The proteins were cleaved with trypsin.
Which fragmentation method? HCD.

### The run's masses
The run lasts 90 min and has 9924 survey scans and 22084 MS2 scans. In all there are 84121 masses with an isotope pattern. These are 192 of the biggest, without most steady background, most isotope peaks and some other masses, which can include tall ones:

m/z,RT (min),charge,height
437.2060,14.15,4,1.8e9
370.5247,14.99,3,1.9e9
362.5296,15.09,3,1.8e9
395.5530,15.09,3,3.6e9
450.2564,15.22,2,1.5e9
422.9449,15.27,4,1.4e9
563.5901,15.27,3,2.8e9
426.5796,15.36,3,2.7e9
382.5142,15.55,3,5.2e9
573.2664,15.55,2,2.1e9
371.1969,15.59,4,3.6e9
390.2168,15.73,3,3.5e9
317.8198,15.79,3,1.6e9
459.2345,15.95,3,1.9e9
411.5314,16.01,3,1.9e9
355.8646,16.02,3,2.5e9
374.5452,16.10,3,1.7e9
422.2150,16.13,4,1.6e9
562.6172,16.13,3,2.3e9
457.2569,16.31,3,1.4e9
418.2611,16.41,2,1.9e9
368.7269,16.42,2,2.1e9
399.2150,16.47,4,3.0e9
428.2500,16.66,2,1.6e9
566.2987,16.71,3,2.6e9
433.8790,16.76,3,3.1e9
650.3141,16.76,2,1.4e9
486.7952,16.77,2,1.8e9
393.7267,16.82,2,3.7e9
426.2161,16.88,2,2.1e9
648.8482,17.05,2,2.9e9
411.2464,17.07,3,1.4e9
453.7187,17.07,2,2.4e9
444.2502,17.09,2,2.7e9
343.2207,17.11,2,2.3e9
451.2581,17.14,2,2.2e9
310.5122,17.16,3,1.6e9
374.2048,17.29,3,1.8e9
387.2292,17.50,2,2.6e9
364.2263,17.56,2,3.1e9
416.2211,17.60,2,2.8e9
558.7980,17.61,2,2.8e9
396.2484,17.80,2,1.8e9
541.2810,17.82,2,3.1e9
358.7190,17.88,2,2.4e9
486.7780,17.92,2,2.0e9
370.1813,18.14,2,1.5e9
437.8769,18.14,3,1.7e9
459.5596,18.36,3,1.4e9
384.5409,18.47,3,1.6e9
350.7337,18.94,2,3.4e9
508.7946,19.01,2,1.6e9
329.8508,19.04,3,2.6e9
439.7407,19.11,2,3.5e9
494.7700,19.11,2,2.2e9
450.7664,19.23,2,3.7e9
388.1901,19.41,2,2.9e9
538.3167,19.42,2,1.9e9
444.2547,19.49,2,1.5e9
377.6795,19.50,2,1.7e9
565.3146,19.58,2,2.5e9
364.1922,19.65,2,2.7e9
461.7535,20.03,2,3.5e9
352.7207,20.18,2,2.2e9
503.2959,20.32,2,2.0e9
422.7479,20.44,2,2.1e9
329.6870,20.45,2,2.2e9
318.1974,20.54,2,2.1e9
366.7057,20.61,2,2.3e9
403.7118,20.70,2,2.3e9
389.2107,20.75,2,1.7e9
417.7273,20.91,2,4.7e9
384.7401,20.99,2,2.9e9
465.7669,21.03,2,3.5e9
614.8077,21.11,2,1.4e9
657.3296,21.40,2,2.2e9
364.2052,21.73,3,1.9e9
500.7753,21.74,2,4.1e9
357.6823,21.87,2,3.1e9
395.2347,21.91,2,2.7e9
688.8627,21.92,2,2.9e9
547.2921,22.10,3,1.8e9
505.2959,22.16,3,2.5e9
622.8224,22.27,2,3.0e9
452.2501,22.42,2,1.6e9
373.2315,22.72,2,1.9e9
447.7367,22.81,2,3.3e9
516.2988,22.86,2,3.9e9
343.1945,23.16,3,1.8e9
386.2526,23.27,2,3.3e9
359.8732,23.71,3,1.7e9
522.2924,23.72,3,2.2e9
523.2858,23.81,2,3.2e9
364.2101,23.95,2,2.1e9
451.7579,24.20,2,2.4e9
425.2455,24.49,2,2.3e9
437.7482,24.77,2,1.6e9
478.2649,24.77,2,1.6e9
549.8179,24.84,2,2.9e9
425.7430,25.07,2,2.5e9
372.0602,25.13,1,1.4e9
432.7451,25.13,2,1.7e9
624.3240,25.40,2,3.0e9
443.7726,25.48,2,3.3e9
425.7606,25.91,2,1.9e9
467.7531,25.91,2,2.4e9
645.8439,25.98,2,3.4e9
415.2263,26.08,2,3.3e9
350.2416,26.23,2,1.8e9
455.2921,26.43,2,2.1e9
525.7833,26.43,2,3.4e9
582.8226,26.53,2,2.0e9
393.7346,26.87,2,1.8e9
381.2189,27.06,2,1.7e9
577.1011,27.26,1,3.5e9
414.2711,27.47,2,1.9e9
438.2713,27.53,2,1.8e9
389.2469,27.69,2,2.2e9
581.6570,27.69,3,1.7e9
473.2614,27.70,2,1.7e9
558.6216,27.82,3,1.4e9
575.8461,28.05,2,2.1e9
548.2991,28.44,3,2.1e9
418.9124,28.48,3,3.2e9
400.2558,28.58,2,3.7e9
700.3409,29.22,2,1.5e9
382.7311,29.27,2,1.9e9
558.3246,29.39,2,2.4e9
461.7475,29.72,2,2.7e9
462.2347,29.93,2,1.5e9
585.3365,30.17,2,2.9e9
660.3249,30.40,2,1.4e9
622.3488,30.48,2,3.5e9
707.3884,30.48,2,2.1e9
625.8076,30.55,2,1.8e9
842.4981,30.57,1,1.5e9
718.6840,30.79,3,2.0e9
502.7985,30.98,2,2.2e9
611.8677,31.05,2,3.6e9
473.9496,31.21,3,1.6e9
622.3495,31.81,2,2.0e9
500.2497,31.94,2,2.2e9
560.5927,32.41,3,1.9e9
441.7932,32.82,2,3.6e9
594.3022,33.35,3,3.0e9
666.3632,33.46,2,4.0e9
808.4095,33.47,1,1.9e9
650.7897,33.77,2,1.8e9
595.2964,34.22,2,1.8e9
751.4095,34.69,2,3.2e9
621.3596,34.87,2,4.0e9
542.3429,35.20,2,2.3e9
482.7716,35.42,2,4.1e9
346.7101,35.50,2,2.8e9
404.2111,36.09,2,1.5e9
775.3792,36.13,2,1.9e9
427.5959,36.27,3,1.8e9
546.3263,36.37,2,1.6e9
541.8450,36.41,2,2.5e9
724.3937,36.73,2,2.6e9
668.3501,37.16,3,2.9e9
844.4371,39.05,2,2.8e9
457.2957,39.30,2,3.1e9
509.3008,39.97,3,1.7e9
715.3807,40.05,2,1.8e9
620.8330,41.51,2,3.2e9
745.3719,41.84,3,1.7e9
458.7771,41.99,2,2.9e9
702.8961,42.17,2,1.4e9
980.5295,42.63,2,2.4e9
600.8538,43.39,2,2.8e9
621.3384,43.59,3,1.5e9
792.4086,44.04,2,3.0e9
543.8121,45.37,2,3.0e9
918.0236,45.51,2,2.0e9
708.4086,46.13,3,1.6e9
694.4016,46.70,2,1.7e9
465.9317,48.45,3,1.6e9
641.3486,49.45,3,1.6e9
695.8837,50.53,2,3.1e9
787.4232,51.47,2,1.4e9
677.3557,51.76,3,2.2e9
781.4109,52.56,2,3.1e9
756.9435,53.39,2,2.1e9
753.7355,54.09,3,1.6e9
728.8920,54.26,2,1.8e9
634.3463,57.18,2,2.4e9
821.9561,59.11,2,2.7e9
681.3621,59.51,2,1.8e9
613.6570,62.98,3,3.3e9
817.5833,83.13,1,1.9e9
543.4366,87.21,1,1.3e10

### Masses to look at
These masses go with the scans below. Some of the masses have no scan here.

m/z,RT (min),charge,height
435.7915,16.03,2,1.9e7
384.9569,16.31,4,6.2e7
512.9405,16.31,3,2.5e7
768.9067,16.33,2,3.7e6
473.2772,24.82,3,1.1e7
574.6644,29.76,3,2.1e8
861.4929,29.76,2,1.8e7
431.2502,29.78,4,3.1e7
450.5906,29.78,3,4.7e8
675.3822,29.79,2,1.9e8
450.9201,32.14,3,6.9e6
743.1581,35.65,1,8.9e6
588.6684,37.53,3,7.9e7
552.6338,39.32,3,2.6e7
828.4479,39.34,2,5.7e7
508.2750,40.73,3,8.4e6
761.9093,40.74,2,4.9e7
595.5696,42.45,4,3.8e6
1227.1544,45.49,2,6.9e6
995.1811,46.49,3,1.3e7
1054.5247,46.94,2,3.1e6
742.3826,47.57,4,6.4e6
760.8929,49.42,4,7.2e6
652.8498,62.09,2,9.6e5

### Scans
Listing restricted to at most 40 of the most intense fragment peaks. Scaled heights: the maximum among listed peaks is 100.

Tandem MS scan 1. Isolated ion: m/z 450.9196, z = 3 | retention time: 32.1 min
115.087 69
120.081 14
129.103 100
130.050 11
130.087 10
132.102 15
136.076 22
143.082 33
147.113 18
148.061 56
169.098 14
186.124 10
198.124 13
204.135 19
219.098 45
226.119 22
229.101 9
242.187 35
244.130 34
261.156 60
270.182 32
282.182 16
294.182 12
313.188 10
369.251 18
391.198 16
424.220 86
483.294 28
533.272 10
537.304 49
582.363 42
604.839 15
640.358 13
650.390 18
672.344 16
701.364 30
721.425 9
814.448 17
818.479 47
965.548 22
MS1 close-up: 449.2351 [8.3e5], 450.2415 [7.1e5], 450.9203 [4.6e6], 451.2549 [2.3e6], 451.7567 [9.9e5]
Marked peaks:
y1: 147.113
y2: 204.135
y3: 261.156
y4: 424.220
y5: 537.304
y6: 650.390
y7: 721.425
y8: 818.479
y9: 965.548
y11^2: 604.839
y12^2: 640.358
b2: 143.082
b5: 533.272
b7: 701.364
b8: 814.448
y1-H2O: 129.103
y1-NH3: 130.087
y2-H2O: 186.124
y3-NH3: 244.130
a2: 115.087
int. PA: 169.098
int. PAI: 282.182
int. N[+0.9840]KF: 391.198
imm(F): 120.081
imm(Y): 136.076
What it could be:
1. AAN[+0.9840]KFPAIIYGGK | very high

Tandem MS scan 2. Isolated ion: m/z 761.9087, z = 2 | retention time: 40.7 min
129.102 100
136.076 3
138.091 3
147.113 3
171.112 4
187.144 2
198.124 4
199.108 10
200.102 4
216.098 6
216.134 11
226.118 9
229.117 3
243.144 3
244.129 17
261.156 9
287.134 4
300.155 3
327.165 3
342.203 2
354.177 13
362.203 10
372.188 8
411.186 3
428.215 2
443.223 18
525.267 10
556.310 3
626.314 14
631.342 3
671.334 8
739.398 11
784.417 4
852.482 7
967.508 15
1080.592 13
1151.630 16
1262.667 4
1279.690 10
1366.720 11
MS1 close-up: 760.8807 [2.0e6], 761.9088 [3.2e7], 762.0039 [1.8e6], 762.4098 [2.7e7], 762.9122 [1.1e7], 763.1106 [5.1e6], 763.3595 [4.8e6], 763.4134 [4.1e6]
Marked peaks:
y1: 147.113
y2: 261.156
y3: 362.203
y4: 525.267
y5: 626.314
y6: 739.398
y7: 852.482
y8: 967.508
y9: 1080.592
y10: 1151.630
y11: 1279.690
y12: 1366.720
b2: 244.129
b3: 372.188
b4: 443.223
b5: 556.310
b6: 671.334
b7: 784.417
b11: 1262.667
y2-H2O: 243.144
y11-H2O^2: 631.342
b2-H2O: 226.118
b3-H2O: 354.177
a1: 129.102
a2: 216.134
int. QA: 200.102
int. SQ: 216.098
int. LD: 229.117
int. SQA: 287.134
int. ALD: 300.155
int. LDI: 342.203
int. QALD: 428.215
imm(Y): 136.076
What it could be:
1. [+57.0215]-VSQALDILTYTNK | high

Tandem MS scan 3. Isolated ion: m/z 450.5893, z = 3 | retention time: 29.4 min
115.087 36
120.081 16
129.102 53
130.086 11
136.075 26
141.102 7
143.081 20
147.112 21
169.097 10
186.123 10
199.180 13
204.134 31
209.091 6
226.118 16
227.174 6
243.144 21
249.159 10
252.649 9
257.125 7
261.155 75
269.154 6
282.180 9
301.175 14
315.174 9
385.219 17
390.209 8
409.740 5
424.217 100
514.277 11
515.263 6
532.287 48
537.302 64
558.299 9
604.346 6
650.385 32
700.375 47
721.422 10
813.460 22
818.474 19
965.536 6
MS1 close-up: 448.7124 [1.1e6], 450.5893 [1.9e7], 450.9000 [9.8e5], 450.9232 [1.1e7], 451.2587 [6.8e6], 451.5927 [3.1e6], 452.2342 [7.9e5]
Relative to scan 1, this peptide measures about 0.99 Da lighter. Recurring here: scan 1's y2, y3, y4, y5, y6, y7, y8 and y9. Moved by the same mass, divided by the ion's charge: scan 1's b5 to 532.287, b7 to 700.375, b8 to 813.460, y11^2 to 604.346.
Marked peaks:
y1: 147.112
y2: 204.134
y3: 261.155
y4: 424.217
y5: 537.302
y5^2: 269.154
y6: 650.385
y7: 721.422
y8: 818.474
y8^2: 409.740
y9: 965.536
y11^2: 604.346
b2: 143.081
b3: 257.125
b4: 385.219
b5: 532.287
b6^2: 315.174
b7: 700.375
b8: 813.460
y1-H2O: 129.102
y1-NH3: 130.086
y2-H2O: 186.123
y3-H2O: 243.144
b5-H2O: 514.277
b5-NH3: 515.263
a2: 115.087
int. PA-CO: 141.102
int. PA: 169.097
int. II-CO: 199.180
int. II: 227.174
int. PAI: 282.180
int. NKF: 390.209
imm(F): 120.081
imm(Y): 136.075
What it could be:
1. AANKFPAIIYGGK | very high

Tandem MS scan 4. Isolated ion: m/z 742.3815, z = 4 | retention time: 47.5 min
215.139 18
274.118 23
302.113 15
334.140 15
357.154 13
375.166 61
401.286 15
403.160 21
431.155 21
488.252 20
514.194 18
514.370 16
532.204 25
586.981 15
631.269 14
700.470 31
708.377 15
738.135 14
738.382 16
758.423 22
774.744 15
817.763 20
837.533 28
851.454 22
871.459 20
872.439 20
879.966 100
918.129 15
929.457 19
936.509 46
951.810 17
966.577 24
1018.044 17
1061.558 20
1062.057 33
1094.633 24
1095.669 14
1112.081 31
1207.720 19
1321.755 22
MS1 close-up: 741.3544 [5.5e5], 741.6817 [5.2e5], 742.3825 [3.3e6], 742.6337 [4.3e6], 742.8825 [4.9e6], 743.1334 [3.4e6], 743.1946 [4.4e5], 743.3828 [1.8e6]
Marked peaks:
y3: 401.286
y4: 514.370
y6: 700.470
y7: 837.533
y8: 966.577
y9: 1094.633
y10: 1207.720
y11: 1321.755
y13^2: 758.423
y15^2: 851.454
y16^2: 879.966
y16^3: 586.981
y17^2: 936.509
y18^2: 1018.044
y19^2: 1061.558
y20^2: 1112.081
y21^3: 774.744
y22^3: 817.763
y25^3: 918.129
y26^3: 951.810
b2: 215.139
y16-NH3^2: 871.459
prec-NH3^4: 738.135
int. N[-17.0265]GF: 302.113
int. GFE: 334.140
int. TN[-17.0265]GF: 403.160
int. N[-17.0265]GFE: 431.155
prec-NH3^4 13C: 738.382
y19^2 13C: 1062.057
What it could be:
1. LTN[-17.0265]GFEVTSYIGGEGHNLQEHSVILIR | moderate

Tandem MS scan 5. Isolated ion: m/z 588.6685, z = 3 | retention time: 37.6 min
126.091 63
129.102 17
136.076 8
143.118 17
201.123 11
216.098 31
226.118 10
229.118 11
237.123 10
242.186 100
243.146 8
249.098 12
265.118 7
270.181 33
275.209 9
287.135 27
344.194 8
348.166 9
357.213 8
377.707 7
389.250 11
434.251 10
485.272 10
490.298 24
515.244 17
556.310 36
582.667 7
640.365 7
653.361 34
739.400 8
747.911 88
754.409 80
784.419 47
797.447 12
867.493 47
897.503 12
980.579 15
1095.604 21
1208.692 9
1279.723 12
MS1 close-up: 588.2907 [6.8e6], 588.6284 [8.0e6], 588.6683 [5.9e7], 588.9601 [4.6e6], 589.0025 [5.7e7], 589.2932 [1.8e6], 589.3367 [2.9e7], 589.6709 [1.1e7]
Compared with scan 2, the neutral mass is about 241.18 Da heavier. Moved by the same mass: that scan's y5 to 867.493 (y7 here), y6 to 980.579 (y8 here), y8 to 1208.692 (y10 here).
Marked peaks:
y2: 275.209
y3: 389.250
y4: 490.298
y5: 653.361
y6: 754.409
y6^2: 377.707
y7: 867.493
y7^2: 434.251
y8: 980.579
y9: 1095.604
y10: 1208.692
y11: 1279.723
y11^2: 640.365
y13^2: 747.911
y14^2: 797.447
b2: 270.181
b3: 357.213
b4: 485.272
b5: 556.310
b7: 784.419
b8: 897.503
y1-H2O: 129.102
y13-NH3^2: 739.400
a1: 143.118
a2: 242.186
prec-H2O^3: 582.667
int. LD-CO: 201.123
int. SQ: 216.098
int. LD: 229.118
int. TY-CO: 237.123
int. NK: 243.146
int. TY: 265.118
int. SQA: 287.135
int. TNK: 344.194
imm(Y): 136.076
What it could be:
1. [+42.0106]-KVSQALDILTYTNKK | low
2. K[+42.0106]VSQALDILTYTNKK | very low

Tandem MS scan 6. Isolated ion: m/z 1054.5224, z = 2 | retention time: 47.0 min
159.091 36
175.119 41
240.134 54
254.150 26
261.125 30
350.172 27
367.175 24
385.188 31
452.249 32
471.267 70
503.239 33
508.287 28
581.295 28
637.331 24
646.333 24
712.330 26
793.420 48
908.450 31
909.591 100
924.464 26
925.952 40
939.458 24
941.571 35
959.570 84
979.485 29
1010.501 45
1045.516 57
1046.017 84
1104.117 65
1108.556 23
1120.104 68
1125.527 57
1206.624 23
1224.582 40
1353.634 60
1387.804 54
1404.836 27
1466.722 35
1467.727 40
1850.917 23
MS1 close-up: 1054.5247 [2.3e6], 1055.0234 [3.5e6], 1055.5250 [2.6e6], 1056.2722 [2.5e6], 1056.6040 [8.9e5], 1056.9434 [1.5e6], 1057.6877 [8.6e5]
Marked peaks:
y4: 452.249
y5: 581.295
y6: 712.330
y8: 939.458
y9: 1010.501
y10: 1125.527
y11: 1224.582
y12: 1353.634
y13: 1466.722
y16: 1850.917
y16^2: 925.952
b2-H2O: 240.134
prec-H2O^2: 1045.516
prec-NH3^2: 1046.017
int. PTW-H2O: 367.175
int. PTW: 385.188
imm(W): 159.091
y13 13C: 1467.727
What it could be:
1. EKPTWLEVDAGK[+42.0106]MEGTFK | moderate

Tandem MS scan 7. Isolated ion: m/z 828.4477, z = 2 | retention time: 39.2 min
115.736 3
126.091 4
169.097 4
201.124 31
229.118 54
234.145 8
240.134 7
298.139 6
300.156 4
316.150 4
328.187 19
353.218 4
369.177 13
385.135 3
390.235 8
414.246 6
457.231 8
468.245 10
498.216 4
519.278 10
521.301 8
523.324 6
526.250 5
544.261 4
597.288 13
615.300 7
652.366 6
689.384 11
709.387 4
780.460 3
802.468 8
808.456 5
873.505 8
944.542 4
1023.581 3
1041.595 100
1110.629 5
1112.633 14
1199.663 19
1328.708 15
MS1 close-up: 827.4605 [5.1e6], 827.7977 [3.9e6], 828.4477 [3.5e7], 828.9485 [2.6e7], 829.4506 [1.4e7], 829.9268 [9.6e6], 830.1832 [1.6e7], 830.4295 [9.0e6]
Marked peaks:
y2: 234.145
y4: 390.235
y5: 519.278
y6: 689.384
y7: 802.468
y8: 873.505
y9: 944.542
y10: 1041.595
y10^2: 521.301
y11: 1112.633
y12: 1199.663
y13: 1328.708
b2: 229.118
b3: 328.187
b4: 457.231
b5: 544.261
b6: 615.300
y10-H2O: 1023.581
b5-H2O: 526.250
b6-H2O: 597.288
a2: 201.124
int. AP: 169.097
int. APA: 240.134
int. VES-H2O: 298.139
int. K[+42.0106]E: 300.156
int. VES: 316.150
int. PAAL: 353.218
int. PAALK[+42.0106]: 523.324
int. PAALK[+42.0106]E: 652.366
imm(K(ac)-NH3): 126.091
What it could be:
1. DLVESAPAALK[+42.0106]EGVSK | high

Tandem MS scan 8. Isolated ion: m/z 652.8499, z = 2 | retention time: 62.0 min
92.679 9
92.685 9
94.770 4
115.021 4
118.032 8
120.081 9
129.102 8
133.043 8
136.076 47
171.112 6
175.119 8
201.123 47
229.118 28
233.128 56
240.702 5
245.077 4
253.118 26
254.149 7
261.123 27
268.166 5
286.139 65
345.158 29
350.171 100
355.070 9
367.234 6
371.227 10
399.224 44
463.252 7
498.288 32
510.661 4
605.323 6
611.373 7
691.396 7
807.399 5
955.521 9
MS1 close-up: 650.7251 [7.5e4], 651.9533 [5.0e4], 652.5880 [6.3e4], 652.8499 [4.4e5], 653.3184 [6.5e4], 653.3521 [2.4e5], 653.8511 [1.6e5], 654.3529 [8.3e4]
Marked peaks:
y2: 253.118
y3: 350.171
y4: 463.252
y7: 807.399
b2: 229.118
b3: 286.139
b4: 399.224
b5: 498.288
b6: 611.373
b9: 955.521
a2: 201.123
a4: 371.227
int. LG: 171.112
int. PY-CO: 233.128
int. PY: 261.123
int. IAC[+57.0215]: 345.158
imm(C(cam)): 133.043
imm(Y): 136.076
What it could be:
1. DLGLVIAC[+57.0215]LPYA | very high

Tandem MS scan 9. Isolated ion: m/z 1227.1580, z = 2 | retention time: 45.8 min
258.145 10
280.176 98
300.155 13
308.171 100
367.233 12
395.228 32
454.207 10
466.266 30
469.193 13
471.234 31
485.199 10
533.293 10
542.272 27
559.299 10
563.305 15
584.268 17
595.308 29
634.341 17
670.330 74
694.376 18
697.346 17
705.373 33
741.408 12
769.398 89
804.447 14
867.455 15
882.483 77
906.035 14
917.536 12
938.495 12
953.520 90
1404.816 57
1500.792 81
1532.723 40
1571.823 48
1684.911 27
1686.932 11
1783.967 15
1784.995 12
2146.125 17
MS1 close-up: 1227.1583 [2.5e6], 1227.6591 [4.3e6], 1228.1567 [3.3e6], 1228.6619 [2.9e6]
Marked peaks:
y5: 563.305
y6: 634.341
y7: 705.373
y8: 804.447
y9: 917.536
y15: 1500.792
y16: 1571.823
y17: 1684.911
y18: 1783.967
y21: 2146.125
b2: 308.171
b3: 471.234
b4: 542.272
b5: 670.330
b6: 769.398
b7: 882.483
b8: 953.520
y2-H2O: 258.145
a2: 280.176
a6: 741.408
int. PNGSE: 485.199
int. PNGSEV: 584.268
What it could be:
1. [+57.0215]-HIYAQVIAPNGSEVLVAASTVEK | low
2. H[+57.0215]IYAQVIAPNGSEVLVAASTVEK | very low

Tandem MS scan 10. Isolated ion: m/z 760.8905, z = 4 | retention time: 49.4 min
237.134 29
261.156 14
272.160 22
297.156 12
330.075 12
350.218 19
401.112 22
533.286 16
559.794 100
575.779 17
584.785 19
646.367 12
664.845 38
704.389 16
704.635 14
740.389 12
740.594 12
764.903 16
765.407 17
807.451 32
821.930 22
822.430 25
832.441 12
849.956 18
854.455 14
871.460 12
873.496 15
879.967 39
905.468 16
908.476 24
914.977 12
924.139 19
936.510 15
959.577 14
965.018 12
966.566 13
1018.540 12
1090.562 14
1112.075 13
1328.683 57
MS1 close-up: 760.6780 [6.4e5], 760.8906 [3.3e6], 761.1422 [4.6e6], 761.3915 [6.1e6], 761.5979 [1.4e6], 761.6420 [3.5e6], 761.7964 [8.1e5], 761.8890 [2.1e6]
Marked peaks:
y8: 966.566
y16^2: 879.967
y17^2: 936.510
y20^2: 1112.075
b2: 272.160
y16-NH3^2: 871.460
What it could be:
1. [+57.0215]-LTNGFEVTSYIGGEGHNLQEHSVILIR | very low
2. LTNGFEVTSYIGGEGH[+57.0215]NLQEHSVILIR | very low

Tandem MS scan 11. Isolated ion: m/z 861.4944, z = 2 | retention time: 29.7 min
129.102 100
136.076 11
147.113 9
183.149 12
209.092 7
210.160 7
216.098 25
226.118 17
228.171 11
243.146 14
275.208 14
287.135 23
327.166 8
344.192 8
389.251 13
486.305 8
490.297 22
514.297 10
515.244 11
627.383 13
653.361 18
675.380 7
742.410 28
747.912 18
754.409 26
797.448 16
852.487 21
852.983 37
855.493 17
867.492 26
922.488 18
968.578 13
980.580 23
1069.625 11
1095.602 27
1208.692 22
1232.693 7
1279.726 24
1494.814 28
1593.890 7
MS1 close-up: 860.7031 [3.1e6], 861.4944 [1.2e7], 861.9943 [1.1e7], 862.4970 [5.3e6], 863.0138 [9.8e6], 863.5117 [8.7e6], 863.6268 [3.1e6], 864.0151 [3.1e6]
Marked peaks:
y1: 147.113
y2: 275.208
y3: 389.251
y4: 490.297
y5: 653.361
y6: 754.409
y7: 867.492
y8: 980.580
y9: 1095.602
y10: 1208.692
y11: 1279.726
y13: 1494.814
y13^2: 747.912
y14: 1593.890
y14^2: 797.448
b2: 228.171
b5: 514.297
b6: 627.383
b7: 742.410
b8: 855.493
b9: 968.578
b10: 1069.625
b11: 1232.693
y1-H2O: 129.102
b2-H2O: 210.160
a5: 486.305
prec-H2O^2: 852.487
prec-NH3^2: 852.983
int. SQ: 216.098
int. NK: 243.146
int. SQA: 287.135
int. TNK: 344.192
imm(Y): 136.076
What it could be:
1. KVSQALDILTYTNKK | very high

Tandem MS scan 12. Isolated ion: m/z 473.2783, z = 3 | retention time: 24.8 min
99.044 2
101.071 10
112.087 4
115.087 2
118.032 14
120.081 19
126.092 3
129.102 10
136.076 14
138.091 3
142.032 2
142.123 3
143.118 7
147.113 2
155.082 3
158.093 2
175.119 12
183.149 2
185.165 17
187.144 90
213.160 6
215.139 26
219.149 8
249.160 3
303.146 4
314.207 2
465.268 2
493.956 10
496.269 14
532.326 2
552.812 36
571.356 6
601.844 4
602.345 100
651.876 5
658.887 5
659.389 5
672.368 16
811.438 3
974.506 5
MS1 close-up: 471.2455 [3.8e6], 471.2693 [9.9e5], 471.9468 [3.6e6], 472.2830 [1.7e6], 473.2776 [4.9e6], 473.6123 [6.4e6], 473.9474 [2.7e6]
Marked peaks:
y1: 175.119
y5: 672.368
y7^2: 496.269
y8^2: 552.812
y9^2: 602.345
y10^2: 658.887
b2: 215.139
b3: 314.207
y1-NH3: 158.093
y6-NH3: 811.438
y7-NH3: 974.506
a2: 187.144
int. LV-CO: 185.165
int. LV: 213.160
int. VLYR: 532.326
imm(R-NH3): 112.087
imm(K(ac)-NH3): 126.092
imm(Y): 136.076
imm(K(ac)): 143.118
y10^2 13C: 659.389
What it could be:
1. TLVLYRPTK[+42.0106]ER | high

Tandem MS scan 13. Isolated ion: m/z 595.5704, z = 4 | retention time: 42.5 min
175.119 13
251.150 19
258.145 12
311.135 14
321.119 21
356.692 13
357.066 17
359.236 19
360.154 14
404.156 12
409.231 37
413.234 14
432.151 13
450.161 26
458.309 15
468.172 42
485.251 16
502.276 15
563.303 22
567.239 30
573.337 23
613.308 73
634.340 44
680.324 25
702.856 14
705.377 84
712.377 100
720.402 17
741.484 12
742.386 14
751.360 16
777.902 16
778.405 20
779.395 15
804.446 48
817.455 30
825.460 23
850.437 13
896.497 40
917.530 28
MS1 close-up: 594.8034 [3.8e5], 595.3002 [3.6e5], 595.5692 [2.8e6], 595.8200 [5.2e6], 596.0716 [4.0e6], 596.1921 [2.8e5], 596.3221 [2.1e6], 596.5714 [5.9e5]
Marked peaks:
y5: 563.303
y6: 634.340
y7: 705.377
y8: 804.446
y9: 917.530
y15^2: 742.386
y16^2: 777.902
b2: 251.150
b4: 485.251
b5: 613.308
b6: 712.377
b6^2: 356.692
b7: 825.460
b7^2: 413.234
b8: 896.497
y2-H2O: 258.145
int. PN[-17.0265]GSE: 468.172
int. PN[-17.0265]GSEV: 567.239
y16^2 13C: 778.405
What it could be:
1. HIYAQVIAPN[-17.0265]GSEVLVAASTVEK | moderate

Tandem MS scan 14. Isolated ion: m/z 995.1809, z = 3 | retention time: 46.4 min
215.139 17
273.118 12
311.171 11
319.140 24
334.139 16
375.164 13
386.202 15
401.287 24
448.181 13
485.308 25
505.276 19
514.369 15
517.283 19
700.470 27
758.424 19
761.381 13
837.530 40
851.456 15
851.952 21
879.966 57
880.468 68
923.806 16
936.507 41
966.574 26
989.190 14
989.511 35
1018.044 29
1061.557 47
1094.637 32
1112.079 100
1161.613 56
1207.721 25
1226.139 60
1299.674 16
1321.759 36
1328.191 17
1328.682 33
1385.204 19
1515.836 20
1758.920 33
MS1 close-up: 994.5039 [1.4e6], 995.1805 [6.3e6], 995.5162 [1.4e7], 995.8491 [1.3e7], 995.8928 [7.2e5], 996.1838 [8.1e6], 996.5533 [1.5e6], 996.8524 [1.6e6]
Marked peaks:
y3: 401.287
y4: 514.369
y6: 700.470
y7: 837.530
y8: 966.574
y9: 1094.637
y10: 1207.721
y11: 1321.759
y13: 1515.836
y13^2: 758.424
y15^2: 851.456
y16: 1758.920
y16^2: 879.966
y17^2: 936.507
y18^2: 1018.044
y19^2: 1061.557
y20^2: 1112.079
y21^2: 1161.613
y22^2: 1226.139
y23^2: 1299.674
y24^2: 1328.191
y25^2: 1385.204
y25^3: 923.806
b2: 215.139
b4: 386.202
b7: 761.381
b3-H2O: 311.171
prec-NH3^3: 989.511
int. TNG: 273.118
int. NGF: 319.140
int. GFE: 334.139
int. NGFE: 448.181
y15^2 13C: 851.952
y16^2 13C: 880.468
y24^2 13C: 1328.682
What it could be:
1. LTNGFEVTSYIGGEGHNLQEHSVILIR | very high

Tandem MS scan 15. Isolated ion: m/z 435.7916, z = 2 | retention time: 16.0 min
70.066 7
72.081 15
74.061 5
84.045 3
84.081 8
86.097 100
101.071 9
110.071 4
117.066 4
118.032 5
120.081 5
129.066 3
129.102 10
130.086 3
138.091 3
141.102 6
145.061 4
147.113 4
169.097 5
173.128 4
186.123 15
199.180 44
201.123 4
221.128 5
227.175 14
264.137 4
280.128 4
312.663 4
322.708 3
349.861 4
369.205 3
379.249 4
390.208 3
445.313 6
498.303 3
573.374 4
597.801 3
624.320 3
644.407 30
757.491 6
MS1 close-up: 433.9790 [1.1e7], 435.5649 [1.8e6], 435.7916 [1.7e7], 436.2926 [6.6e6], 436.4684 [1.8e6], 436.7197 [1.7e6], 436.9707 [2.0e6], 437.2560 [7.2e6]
Marked peaks:
y1: 147.113
y3: 445.313
y4: 573.374
y5: 644.407
y5^2: 322.708
y6: 757.491
y6^2: 379.249
b2: 227.175
y1-H2O: 129.102
y1-NH3: 130.086
a2: 199.180
int. LAQK[+57.0215]: 498.303
imm(Q-NH3): 84.045
imm(K-NH3): 84.081
imm(L/I): 86.097
imm(Q): 101.071
What it could be:
1. LLAQK[+57.0215]LK | moderate

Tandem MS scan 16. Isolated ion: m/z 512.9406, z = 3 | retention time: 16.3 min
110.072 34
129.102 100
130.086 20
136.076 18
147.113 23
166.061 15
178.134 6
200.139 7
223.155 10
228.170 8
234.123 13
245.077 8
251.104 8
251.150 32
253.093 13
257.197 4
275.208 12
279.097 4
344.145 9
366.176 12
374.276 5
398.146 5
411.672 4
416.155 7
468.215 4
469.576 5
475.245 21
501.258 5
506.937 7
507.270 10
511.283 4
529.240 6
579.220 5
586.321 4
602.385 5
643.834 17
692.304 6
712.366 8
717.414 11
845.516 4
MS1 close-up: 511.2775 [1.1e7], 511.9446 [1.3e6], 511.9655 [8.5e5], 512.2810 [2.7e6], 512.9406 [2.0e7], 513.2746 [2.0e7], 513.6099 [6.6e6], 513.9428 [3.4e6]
Marked peaks:
y1: 147.113
y2: 275.208
y3: 374.276
y5: 602.385
y6: 717.414
y7: 845.516
y9^2: 586.321
y10^2: 643.834
y11^2: 712.366
y11^3: 475.245
b2: 251.150
b3: 366.176
b4: 529.240
b5: 692.304
b7^2: 468.215
y1-H2O: 129.102
y1-NH3: 130.086
y2-H2O: 257.197
a2: 223.155
prec-H2O^3: 506.937
int. VK: 228.170
int. DE: 245.077
int. DY-CO: 251.104
int. HD: 253.093
int. DY: 279.097
int. DEV: 344.145
int. HDY: 416.155
int. HDYY: 579.220
imm(H): 110.072
imm(Y): 136.076
prec-H2O^3 13C: 507.270
What it could be:
1. LHDYYKDEVVKK | very high

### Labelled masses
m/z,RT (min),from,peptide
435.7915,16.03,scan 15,LLAQK[+57.0215]LK (uncertain)
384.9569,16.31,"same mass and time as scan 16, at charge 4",LHDYYKDEVVKK
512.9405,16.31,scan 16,LHDYYKDEVVKK
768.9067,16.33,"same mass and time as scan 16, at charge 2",LHDYYKDEVVKK
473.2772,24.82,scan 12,TLVLYRPTK[+42.0106]ER
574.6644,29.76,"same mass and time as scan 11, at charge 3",KVSQALDILTYTNKK
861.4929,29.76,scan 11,KVSQALDILTYTNKK
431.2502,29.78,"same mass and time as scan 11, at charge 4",KVSQALDILTYTNKK
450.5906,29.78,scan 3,AANKFPAIIYGGK
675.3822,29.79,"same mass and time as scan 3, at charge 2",AANKFPAIIYGGK
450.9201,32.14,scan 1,AAN[+0.9840]KFPAIIYGGK
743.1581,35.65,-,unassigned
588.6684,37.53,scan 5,[+42.0106]-KVSQALDILTYTNKK (site uncertain)
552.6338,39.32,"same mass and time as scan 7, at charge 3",DLVESAPAALK[+42.0106]EGVSK
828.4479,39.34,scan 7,DLVESAPAALK[+42.0106]EGVSK
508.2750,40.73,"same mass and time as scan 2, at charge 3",[+57.0215]-VSQALDILTYTNK
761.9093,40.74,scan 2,[+57.0215]-VSQALDILTYTNK
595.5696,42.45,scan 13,HIYAQVIAPN[-17.0265]GSEVLVAASTVEK (uncertain)
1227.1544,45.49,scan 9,[+57.0215]-HIYAQVIAPNGSEVLVAASTVEK (uncertain)
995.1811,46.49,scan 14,LTNGFEVTSYIGGEGHNLQEHSVILIR
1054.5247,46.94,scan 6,EKPTWLEVDAGK[+42.0106]MEGTFK (uncertain)
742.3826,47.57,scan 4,LTN[-17.0265]GFEVTSYIGGEGHNLQEHSVILIR (uncertain)
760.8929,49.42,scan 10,[+57.0215]-LTNGFEVTSYIGGEGHNLQEHSVILIR (only a guess)
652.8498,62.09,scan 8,DLGLVIAC[+57.0215]LPYA